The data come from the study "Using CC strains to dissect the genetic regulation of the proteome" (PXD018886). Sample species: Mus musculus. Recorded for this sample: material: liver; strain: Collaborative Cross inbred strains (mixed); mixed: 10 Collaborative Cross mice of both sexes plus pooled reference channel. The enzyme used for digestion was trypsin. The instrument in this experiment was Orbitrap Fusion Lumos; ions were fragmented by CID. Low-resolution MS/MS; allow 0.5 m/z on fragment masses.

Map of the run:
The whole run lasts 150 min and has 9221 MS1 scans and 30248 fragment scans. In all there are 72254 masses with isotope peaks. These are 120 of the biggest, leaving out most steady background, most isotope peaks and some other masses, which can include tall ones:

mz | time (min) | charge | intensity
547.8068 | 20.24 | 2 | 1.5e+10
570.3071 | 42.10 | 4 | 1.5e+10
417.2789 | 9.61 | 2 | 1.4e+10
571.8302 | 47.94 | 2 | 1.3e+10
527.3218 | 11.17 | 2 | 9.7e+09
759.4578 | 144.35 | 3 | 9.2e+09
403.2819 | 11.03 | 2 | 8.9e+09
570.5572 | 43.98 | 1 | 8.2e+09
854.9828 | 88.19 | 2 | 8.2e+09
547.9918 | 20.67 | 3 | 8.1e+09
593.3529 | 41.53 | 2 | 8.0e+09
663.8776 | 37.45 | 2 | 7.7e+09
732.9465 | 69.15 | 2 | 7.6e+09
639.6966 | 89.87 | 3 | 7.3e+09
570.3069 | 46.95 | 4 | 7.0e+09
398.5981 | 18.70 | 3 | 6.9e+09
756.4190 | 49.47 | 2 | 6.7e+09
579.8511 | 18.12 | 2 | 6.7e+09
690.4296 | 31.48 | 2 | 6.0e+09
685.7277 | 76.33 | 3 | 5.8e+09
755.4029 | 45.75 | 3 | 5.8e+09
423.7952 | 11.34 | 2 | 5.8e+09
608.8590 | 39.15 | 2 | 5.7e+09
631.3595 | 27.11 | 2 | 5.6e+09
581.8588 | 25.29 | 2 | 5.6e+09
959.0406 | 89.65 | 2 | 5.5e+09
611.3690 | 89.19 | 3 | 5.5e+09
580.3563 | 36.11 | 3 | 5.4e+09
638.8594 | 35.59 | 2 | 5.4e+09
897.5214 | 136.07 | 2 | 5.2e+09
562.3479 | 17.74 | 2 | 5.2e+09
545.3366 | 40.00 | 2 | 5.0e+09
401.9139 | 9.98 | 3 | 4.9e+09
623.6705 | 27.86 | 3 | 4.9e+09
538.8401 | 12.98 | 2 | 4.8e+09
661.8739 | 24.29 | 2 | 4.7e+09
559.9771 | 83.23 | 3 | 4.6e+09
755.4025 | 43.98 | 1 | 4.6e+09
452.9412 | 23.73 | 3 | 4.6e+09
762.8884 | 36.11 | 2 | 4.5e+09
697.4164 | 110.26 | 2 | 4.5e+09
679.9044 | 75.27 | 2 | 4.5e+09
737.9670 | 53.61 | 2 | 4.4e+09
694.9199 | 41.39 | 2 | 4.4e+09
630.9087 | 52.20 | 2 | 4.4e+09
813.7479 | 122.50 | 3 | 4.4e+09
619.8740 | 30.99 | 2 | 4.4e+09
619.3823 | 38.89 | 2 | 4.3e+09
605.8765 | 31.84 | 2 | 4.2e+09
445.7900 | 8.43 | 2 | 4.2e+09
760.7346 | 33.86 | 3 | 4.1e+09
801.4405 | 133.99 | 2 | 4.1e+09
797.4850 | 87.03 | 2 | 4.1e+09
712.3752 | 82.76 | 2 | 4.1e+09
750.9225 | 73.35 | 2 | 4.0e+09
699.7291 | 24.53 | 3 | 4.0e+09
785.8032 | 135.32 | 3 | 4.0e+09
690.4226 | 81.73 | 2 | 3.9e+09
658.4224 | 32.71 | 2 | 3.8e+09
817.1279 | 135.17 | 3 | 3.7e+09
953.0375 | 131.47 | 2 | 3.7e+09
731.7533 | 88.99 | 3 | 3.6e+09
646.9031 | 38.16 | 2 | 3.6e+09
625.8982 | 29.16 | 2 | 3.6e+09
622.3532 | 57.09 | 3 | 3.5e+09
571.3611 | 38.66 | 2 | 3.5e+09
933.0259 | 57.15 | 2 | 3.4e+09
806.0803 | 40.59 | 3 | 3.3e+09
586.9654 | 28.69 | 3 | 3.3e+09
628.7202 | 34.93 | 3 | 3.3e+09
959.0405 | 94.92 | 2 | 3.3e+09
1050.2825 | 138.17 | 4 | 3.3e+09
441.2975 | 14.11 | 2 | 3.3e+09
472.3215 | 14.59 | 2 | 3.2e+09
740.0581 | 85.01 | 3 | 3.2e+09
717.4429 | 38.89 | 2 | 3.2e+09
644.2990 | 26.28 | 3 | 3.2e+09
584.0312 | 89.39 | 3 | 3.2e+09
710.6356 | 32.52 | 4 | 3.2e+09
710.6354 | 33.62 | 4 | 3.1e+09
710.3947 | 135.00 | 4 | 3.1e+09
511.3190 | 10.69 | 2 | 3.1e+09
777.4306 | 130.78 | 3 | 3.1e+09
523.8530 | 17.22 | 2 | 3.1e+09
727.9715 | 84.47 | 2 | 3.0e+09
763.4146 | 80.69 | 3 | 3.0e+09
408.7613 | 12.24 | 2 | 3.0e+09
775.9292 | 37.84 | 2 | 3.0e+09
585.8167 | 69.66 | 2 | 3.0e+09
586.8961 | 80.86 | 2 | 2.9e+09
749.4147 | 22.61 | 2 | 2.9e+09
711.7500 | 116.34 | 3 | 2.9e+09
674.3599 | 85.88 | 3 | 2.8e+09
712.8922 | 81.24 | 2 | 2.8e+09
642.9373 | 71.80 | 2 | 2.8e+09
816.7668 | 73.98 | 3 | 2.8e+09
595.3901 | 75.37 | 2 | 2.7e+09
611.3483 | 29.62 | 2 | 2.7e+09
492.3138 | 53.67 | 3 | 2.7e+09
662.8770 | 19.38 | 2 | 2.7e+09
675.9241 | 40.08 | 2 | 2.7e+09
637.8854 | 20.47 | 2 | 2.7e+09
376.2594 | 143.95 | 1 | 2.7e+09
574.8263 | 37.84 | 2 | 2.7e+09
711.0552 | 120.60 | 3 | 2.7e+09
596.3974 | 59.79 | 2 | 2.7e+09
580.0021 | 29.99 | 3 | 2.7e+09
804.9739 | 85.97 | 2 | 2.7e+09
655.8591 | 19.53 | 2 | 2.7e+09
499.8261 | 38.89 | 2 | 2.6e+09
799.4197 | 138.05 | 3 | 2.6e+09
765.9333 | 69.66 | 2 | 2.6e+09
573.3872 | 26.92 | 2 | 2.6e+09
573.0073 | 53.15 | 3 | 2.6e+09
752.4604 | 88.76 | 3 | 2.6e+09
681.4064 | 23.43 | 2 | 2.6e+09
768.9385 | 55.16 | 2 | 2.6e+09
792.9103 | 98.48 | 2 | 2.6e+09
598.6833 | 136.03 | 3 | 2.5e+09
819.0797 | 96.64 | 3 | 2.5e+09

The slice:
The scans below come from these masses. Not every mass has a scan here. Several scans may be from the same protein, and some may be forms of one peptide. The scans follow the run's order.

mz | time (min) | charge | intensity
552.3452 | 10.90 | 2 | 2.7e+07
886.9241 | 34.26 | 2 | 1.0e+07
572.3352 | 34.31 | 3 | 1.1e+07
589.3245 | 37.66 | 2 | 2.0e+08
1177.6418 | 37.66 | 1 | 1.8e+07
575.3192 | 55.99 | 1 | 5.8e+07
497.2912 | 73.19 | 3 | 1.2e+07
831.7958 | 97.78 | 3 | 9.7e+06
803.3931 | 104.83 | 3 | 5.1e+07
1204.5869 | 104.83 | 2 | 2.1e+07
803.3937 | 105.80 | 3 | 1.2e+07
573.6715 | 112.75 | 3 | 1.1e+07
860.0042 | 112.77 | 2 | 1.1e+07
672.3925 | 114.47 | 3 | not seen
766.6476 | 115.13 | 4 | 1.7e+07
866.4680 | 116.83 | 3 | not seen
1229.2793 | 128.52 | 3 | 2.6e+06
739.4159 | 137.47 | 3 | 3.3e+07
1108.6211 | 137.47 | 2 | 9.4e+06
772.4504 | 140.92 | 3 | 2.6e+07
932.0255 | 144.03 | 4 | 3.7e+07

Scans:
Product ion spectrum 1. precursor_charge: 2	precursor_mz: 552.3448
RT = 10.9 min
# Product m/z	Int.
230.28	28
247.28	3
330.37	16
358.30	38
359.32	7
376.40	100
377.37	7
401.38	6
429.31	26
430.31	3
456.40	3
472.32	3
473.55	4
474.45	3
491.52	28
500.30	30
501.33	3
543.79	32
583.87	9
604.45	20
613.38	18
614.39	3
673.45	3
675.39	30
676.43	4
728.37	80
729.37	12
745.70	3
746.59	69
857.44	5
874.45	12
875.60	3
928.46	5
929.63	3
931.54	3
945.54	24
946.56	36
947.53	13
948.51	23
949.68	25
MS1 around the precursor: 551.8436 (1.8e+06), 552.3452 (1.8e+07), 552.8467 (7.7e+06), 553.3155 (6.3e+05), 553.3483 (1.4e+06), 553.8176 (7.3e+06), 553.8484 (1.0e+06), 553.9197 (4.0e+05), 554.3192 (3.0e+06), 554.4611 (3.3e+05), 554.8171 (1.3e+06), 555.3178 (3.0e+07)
Assigned peaks:
472.32	y4
745.70	b5
604.45	a4
543.79	precursor-18^2+
ID: [+229.1629]-M[+15.9949]ALAILAR - more likely than not, 75%; alternatively another sequence or form - less likely, 25%

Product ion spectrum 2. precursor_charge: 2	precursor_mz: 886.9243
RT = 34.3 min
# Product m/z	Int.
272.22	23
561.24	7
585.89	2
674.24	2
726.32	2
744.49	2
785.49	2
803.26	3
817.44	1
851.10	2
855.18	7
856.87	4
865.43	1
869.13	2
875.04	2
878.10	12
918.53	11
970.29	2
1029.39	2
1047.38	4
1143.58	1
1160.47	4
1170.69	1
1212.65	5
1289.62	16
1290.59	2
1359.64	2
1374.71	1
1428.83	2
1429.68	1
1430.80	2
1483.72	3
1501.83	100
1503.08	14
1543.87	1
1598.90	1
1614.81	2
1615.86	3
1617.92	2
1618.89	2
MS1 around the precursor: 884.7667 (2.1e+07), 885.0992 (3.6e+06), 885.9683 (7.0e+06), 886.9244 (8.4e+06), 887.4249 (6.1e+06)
Assigned peaks:
272.22	y2 +PR
726.32	y6
855.18	y7 +E
970.29	y8 +D
1212.65	y10 +LE
561.24	b3 +[+229.1629]-DTD
803.26	b5 +LE
918.53	b6 +D
1047.38	b7 +E
1160.47	b8 +L
1289.62	b9 +E
1501.83	b11 +PD
785.49	b5-18
1029.39	b7-18
1483.72	b11-18
878.10	precursor-18^2+
1290.59	b9 iso1
ID: [+229.1629]-DTDLEDELEPDPR - almost certain, 99%

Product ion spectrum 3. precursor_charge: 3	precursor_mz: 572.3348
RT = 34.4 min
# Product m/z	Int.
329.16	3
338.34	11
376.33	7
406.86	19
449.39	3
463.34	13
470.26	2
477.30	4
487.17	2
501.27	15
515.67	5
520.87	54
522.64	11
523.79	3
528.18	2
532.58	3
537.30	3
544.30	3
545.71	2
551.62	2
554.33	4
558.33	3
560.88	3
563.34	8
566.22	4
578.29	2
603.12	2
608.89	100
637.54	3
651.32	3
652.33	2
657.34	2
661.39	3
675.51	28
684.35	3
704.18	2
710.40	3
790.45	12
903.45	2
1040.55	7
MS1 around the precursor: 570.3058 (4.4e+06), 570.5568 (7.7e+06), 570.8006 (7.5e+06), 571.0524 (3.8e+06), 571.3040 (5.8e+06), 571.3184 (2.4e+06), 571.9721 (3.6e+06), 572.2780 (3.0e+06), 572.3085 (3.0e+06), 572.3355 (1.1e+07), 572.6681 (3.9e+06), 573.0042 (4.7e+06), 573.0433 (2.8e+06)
Assigned peaks:
376.33	y1 +K[+229.1629]
477.30	y2 +T
578.29	y3 +T
675.51	y4 +P
338.34	y4^2+
790.45	y5 +D
903.45	y6 +I
537.30	b3 +[+229.1629]-AHV
684.35	b4 +F
406.86	b5^2+ +Q
463.34	b6^2+ +I
1040.55	b7 +D
520.87	b7^2+
657.34	y4-18
ID: [+229.1629]-AHVFQIDPTTK[+229.1629] - almost certain, 99%

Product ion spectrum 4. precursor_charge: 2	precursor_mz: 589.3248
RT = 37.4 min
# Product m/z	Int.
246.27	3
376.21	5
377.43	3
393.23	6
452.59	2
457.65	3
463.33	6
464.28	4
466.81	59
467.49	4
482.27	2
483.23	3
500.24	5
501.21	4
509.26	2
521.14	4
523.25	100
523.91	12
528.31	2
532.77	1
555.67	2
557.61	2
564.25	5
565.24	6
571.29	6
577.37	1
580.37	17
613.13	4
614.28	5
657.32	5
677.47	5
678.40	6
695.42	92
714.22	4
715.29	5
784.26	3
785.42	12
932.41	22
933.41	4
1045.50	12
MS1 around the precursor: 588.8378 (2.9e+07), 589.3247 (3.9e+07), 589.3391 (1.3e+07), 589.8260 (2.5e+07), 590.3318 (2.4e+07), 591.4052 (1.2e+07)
Assigned peaks:
393.23	y3 +FLN
521.14	y4 +Q
528.31	b3 +[+229.1629]-QVA
657.32	b4 +E
785.42	b5 +Q
932.41	b6 +F
1045.50	b7 +L
376.21	y3-17
500.24	a3
580.37	precursor-18^2+
933.41	b6 iso1
ID: [+229.1629]-QVAEQFLN - almost certain, 99%

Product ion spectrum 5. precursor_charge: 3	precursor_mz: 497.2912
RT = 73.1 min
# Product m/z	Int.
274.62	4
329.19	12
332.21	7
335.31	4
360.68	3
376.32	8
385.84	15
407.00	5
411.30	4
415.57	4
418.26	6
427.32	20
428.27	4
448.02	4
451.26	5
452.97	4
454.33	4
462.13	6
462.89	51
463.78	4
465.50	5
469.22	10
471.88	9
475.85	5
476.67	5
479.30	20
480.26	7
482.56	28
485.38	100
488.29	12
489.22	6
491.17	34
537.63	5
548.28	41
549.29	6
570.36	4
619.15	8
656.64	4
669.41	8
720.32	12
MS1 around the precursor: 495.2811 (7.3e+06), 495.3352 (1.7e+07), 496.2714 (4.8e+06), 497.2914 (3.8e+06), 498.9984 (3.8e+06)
Assigned peaks:
451.26	y3 +EFR
548.28	y4 +P
619.15	y5 +A
720.32	y6 +T
360.68	y6^2+
411.30	y7^2+ +T
570.36	b3 +[+229.1629]-LLN
669.41	b4 +V
385.84	b5^2+ +T
471.88	b7^2+ +TA
427.32	b6-18^2+
462.89	b7-18^2+
491.17	precursor-18^3+
549.29	y4 iso1
ID: [+229.1629]-LLNVTTAPEFR - almost certain, 99%

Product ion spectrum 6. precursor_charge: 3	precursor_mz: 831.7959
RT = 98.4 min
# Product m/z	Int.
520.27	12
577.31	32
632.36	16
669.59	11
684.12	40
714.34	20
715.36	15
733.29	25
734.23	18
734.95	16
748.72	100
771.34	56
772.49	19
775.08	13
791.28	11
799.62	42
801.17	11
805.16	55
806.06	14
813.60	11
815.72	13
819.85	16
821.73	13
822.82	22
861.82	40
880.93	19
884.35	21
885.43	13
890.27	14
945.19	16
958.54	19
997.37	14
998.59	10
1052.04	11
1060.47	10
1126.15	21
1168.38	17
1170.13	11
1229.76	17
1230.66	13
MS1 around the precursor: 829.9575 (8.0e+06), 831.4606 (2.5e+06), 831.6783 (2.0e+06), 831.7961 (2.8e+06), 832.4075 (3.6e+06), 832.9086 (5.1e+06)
Assigned peaks:
520.27	y3 +SGK[+229.1629]
577.31	y4 +G
714.34	y5 +H
771.34	y6 +G
884.35	y7 +L
632.36	y10^2+ +HEL
733.29	b5
684.12	b11^2+
748.72	b12^2+ +E
805.16	b13^2+ +L
861.82	b14^2+ +L
958.54	b16^2+ +GH
880.93	y15^2+ or b15-18^2+
772.49	y6 iso1
885.43	y7 iso1
ID: [+229.1629]-GPSFDVQVGLHELLGHGSGK[+229.1629] with an M+1 precursor - highly likely, 90%

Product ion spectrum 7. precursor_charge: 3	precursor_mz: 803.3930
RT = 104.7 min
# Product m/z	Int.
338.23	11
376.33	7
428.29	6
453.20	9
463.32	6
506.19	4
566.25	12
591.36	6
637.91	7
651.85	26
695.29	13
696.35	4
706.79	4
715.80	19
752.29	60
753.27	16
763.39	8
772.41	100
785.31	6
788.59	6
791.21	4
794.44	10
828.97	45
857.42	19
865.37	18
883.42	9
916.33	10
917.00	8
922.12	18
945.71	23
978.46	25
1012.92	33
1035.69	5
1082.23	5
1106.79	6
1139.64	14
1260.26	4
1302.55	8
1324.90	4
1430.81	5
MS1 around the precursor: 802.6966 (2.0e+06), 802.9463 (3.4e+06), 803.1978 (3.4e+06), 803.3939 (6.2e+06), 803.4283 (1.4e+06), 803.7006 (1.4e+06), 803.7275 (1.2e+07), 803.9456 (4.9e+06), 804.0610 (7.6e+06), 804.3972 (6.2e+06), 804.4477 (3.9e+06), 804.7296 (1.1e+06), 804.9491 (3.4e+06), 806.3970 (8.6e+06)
Assigned peaks:
338.23	y2 +YR
453.20	y3 +D
566.25	y4 +I
695.29	y5 +E
752.29	y6 +G
865.37	y7 +L
978.46	y8 +L
428.29	b2 +[+229.1629]-VV
591.36	b3 +Y
1139.64	b8
1302.55	b9 +Y
651.85	b9^2+
1430.81	b10 +Q
715.80	b10^2+
772.41	b11^2+ +L
828.97	b12^2+ +L
857.42	b13^2+ +G
922.12	b14^2+ +E
706.79	b10-18^2+
763.39	b11-18^2+
696.35	y5 iso1
753.27	y6 iso1
ID: [+229.1629]-VVYTC[+57.0215]DDGYQLLGEIDYR - almost certain, 99%

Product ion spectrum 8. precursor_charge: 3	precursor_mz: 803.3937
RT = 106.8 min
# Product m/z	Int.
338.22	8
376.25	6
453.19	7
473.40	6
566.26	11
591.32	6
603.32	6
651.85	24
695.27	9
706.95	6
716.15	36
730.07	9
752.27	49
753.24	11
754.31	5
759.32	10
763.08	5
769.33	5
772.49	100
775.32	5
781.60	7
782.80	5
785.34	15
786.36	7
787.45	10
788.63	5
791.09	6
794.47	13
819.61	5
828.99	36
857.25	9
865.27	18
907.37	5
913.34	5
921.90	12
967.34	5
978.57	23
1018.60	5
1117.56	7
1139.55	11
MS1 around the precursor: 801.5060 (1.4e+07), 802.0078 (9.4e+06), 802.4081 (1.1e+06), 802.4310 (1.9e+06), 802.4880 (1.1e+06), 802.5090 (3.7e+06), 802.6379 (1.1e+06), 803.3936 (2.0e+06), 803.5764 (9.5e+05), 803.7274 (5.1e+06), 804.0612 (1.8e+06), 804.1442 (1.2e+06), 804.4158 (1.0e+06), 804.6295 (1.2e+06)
Same precursor as scan 7, but 2 min later. Recurring here: that scan's b13^2+, b14^2+, y2, y3, y4, y5, y6 and y7.
Assigned peaks:
338.22	y2 +YR
453.19	y3 +D
566.26	y4 +I
695.27	y5 +E
752.27	y6 +G
865.27	y7 +L
591.32	b3 +[+229.1629]-VVY
967.34	b6 +TC[+57.0215]D
1139.55	b8 +DG
651.85	b9^2+ +Y
716.15	b10^2+ +Q
772.49	b11^2+ +L
828.99	b12^2+ +L
857.25	b13^2+ +G
921.90	b14^2+ +E
1117.56	b17^2+ +IDY
706.95	b10-18^2+
978.57	y8 or b15^2+
753.24	y6 iso1
ID: [+229.1629]-VVYTC[+57.0215]DDGYQLLGEIDYR - almost certain, 99%

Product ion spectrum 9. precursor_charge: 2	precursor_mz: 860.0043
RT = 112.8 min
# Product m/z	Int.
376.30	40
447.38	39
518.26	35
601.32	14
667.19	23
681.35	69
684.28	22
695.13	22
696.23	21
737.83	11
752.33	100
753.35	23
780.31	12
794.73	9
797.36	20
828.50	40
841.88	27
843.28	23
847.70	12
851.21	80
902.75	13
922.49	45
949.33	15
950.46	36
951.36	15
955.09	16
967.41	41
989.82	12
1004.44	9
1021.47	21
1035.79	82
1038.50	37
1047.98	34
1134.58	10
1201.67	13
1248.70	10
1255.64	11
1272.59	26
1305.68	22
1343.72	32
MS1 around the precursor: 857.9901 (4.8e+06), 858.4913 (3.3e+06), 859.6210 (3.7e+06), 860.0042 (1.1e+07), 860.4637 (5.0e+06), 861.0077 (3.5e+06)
Assigned peaks:
376.30	y1 +K[+229.1629]
447.38	y2 +A
518.26	y3 +A
681.35	y4 +Y
752.33	y5 +A
922.49	y7 +AV
1134.58	y9 +VL
1248.70	y10 +N
1305.68	y11 +G
684.28	b7
797.36	b8 +L
967.41	b10 +AV
1038.50	b11 +A
1201.67	b12 +Y
1272.59	b13 +A
1343.72	b14 +A
667.19	b7-17
780.31	b8-17
950.46	b10-17
1021.47	b11-17
1255.64	b13-17
851.21	precursor-18^2+
753.35	y5 iso1
951.36	b10-17 iso1
ID: NVSLGNVLAVAYAAK[+229.1629] - almost certain, 99%

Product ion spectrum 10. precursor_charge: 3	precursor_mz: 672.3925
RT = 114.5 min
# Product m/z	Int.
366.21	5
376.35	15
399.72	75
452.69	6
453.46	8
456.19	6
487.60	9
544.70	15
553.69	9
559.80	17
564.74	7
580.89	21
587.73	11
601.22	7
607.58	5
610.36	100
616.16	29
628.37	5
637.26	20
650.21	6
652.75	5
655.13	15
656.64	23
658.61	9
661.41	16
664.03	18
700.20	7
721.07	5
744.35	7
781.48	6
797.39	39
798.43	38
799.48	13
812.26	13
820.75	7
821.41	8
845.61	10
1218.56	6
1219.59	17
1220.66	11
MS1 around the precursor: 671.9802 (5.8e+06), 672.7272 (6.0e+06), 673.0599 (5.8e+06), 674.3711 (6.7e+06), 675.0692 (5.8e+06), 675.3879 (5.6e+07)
Assigned peaks:
376.35	y1 +K[+229.1629]
797.39	y5
399.72	y5^2+
553.69	b8^2+
1218.56	b9 +L
658.61	b10^2+ +P
487.60	b7-18^2+
ID: [+229.1629]-FDELVASNLPPNLK[+229.1629] - highly likely, 90%

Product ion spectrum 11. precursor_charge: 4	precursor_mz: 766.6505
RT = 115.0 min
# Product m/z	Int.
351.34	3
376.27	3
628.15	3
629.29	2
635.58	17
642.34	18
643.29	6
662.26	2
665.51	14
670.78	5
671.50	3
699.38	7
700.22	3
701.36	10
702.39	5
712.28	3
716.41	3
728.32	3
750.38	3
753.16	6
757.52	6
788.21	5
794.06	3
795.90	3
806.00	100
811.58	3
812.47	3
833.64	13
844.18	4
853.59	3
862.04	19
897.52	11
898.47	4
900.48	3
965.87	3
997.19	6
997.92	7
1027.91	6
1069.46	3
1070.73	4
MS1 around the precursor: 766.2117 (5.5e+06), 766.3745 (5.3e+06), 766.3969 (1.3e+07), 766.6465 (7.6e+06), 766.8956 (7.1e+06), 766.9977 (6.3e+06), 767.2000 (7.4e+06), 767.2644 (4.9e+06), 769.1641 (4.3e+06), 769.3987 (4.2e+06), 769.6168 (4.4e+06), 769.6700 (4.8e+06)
Assigned peaks:
376.27	y1 +K[+229.1629]
701.36	y4 +PLD
833.64	y14^2+
862.04	y15^2+ +G
642.34	b4
635.58	b10^2+
897.52	b7 or y16^2+
643.29	b4 iso1
702.39	y4 iso1
ID: [+229.1629]-EGLLPASDQEAGGPSDIFSSSSPLDK[+229.1629] with an M+1 precursor - highly likely, 85%; alternatively another sequence or form - less likely, 15%

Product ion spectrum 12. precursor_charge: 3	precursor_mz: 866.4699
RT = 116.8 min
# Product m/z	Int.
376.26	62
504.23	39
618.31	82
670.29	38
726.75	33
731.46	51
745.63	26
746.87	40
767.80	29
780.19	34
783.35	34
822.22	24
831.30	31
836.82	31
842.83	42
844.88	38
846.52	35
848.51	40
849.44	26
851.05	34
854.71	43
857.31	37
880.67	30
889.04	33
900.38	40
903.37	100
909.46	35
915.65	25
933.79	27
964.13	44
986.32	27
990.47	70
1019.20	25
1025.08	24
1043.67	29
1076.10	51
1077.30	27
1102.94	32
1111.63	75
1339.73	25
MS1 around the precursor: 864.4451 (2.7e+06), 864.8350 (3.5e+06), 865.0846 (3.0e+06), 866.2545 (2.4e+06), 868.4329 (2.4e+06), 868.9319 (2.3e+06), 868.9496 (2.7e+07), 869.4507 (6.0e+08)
Assigned peaks:
376.26	y1 +K[+229.1629]
504.23	y3 +GA
618.31	y4 +N
731.46	y5 +I
903.37	b7
1339.73	b11
670.29	b11^2+
726.75	b12^2+ +I
783.35	b13^2+ +L
933.79	b16^2+ +N[+0.9840]GE
990.47	b17^2+ +I
1076.10	b19^2+ +NG
1111.63	b20^2+ +A
ID: [+229.1629]-GQVASC[+57.0215]APPLEILN[+0.9840]GEINGAK[+229.1629] - highly likely, 85%; alternatively another sequence or form - less likely, 15%

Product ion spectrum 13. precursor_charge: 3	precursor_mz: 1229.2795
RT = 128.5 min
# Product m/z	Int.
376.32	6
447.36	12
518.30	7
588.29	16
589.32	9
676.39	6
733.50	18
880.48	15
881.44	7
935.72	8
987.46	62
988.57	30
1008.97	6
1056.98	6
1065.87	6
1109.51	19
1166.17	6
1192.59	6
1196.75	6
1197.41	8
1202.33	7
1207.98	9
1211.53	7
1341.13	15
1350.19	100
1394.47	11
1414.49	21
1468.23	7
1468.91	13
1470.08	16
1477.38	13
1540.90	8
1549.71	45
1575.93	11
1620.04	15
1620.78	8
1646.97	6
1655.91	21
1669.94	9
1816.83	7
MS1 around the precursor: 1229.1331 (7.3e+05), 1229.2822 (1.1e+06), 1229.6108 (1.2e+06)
Assigned peaks:
376.32	y1 +K[+229.1629]
447.36	y2 +A
518.30	y3 +A
589.32	y4 +A
676.39	y5 +S
733.50	y6 +G
880.48	y7 +F
935.72	y16^2+
1008.97	y17^2+ +F
1065.87	y18^2+ +L
1109.51	y19^2+ +S
1202.33	y21^2+ +SV
1549.71	y28^2+
588.29	b4
987.46	b8
1468.91	b13
1620.04	b30^2+
1341.13	y24-17^2+ or y24-18^2+
881.44	y7 iso1
988.57	b8 iso1
ID: [+229.1629]-SASLPSSQPPTSVSLFGDEDEEDSLFGSAAAK[+229.1629] with an M+1 precursor - more likely than not, 80%; alternatively [+229.1629]-SASLPSSQ[+0.9840]PPTSVSLFGDEDEEDSLFGSAAAK[+229.1629] - less likely, 10%
The 1 Da shift has two readings: isotope or deamidation.

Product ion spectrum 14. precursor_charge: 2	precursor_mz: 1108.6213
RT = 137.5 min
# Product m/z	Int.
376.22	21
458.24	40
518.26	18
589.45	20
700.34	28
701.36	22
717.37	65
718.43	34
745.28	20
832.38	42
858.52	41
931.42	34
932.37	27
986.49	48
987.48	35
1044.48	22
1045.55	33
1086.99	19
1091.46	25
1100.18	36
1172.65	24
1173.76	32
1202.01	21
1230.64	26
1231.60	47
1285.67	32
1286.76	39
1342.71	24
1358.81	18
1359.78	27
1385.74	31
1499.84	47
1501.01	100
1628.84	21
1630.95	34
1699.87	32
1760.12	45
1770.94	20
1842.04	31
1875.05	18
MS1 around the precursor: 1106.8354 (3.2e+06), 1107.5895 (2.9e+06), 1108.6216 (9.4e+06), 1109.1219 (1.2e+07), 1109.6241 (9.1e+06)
Assigned peaks:
376.22	y1 +K[+229.1629]
518.26	y3 +AA
589.45	y4 +A
717.37	y5 +Q
832.38	y6 +D
931.42	y7 +V
1044.48	y8 +I
1230.64	y9 +W
1358.81	y10 +Q
458.24	b2 +[+229.1629]-LD
745.28	b5 +EGT
858.52	b6 +I
986.49	b7 +Q
1172.65	b8 +W
1285.67	b9 +I
1499.84	b11 +VD
700.34	y5-17
718.43	y5 iso1
987.48	b7 iso1
ID: [+229.1629]-LDEGTIQWIVDQAAAK[+229.1629] - almost certain, 99%

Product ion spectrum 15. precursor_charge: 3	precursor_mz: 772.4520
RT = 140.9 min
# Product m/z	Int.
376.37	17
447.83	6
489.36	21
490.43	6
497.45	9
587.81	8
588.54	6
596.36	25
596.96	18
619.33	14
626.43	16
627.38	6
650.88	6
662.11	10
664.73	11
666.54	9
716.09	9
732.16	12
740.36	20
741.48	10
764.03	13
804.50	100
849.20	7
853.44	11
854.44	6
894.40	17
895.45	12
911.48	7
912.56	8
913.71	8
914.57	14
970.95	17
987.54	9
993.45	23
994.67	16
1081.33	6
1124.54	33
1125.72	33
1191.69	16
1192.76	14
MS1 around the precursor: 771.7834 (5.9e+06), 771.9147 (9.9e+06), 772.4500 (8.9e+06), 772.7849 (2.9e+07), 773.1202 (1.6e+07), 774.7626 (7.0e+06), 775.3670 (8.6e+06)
Assigned peaks:
489.36	y2 +LK[+229.1629]
626.43	y3 +H
740.36	y4 +N
853.44	y5 +L
1191.69	y8 +PQL
596.36	y8^2+
662.11	y9^2+ +M
849.20	y12^2+ +FQV
987.54	y14^2+ +FE
619.33	b3 +[+229.1629]-IFE
894.40	b5 +FQ
447.83	b5^2+
993.45	b6 +V
497.45	b6^2+
1124.54	b7 +M
732.16	b10^2+ +PQL
970.95	b14^2+
666.54	b9-18^2+
913.71	y13^2+ or b13^2+
490.43	y2 iso1
627.38	y3 iso1
741.48	y4 iso1
854.44	y5 iso1
895.45	b5 iso1
1192.76	y8 iso1
ID: [+229.1629]-IFEFQVMPQLLNHLK[+229.1629] - almost certain, 99%

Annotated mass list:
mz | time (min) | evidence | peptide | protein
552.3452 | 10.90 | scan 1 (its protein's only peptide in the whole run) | [+229.1629]-M[+15.9949]ALAILAR (uncertain) | Or52ad1, if the peptide is right (rests on one peptide)
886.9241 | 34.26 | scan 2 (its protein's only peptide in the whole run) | [+229.1629]-DTDLEDELEPDPR | Proc (rests on one peptide)
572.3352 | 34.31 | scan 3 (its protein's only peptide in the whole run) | [+229.1629]-AHVFQIDPTTK[+229.1629] | Homer3 (rests on one peptide)
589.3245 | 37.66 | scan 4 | [+229.1629]-QVAEQFLN | Uqcrc2
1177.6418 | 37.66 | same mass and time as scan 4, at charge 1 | [+229.1629]-QVAEQFLN | Uqcrc2
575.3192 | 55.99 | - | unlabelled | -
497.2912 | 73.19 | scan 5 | [+229.1629]-LLNVTTAPEFR | Uqcrc2
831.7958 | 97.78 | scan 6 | [+229.1629]-GPSFDVQVGLHELLGHGSGK[+229.1629] with an M+1 precursor | Dpp3
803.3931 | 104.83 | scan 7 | [+229.1629]-VVYTC[+57.0215]DDGYQLLGEIDYR | Cfh
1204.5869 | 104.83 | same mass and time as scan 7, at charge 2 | [+229.1629]-VVYTC[+57.0215]DDGYQLLGEIDYR | Cfh
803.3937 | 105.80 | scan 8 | [+229.1629]-VVYTC[+57.0215]DDGYQLLGEIDYR | Cfh
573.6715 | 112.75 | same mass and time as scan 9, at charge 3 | NVSLGNVLAVAYAAK[+229.1629] | Dpp3
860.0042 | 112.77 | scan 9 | NVSLGNVLAVAYAAK[+229.1629] | Dpp3
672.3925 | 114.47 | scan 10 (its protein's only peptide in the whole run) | [+229.1629]-FDELVASNLPPNLK[+229.1629] | Mrpl50 (rests on one peptide)
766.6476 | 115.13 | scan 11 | [+229.1629]-EGLLPASDQEAGGPSDIFSSSSPLDK[+229.1629] with an M+1 precursor | Washc2
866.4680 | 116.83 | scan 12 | [+229.1629]-GQVASC[+57.0215]APPLEILN[+0.9840]GEINGAK[+229.1629] | Cfh
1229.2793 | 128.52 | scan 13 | [+229.1629]-SASLPSSQPPTSVSLFGDEDEEDSLFGSAAAK[+229.1629] with an M+1 precursor (uncertain) | Washc2
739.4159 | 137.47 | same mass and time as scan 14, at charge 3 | [+229.1629]-LDEGTIQWIVDQAAAK[+229.1629] | Sbf1
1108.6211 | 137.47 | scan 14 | [+229.1629]-LDEGTIQWIVDQAAAK[+229.1629] | Sbf1
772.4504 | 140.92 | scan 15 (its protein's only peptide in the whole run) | [+229.1629]-IFEFQVMPQLLNHLK[+229.1629] | Pdcd2 (rests on one peptide)
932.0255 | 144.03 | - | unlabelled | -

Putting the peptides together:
- Scans 4 and 5: 2 peptides of Cytochrome b-c1 complex subunit 2, mitochondrial (Uqcrc2, Q9DB77). These scans cover residues 137-147 and 232-239 of its 453 residues.
- Scans 6 and 9: 2 peptides of Dipeptidyl peptidase 3 (Dpp3, Q99KK7). These scans cover residues 406-420 and 440-459 of its 738 residues.
- Scans 7, 8 and 12: 2 peptides of Complement factor H (Cfh, P06909). These scans cover residues 110-127 and 624-644 of its 1234 residues.
- Scans 11 and 13: 2 peptides of WASH complex subunit 2 (Washc2, Q6PGL7). These scans cover residues 552-583 and 762-787 of its 1334 residues.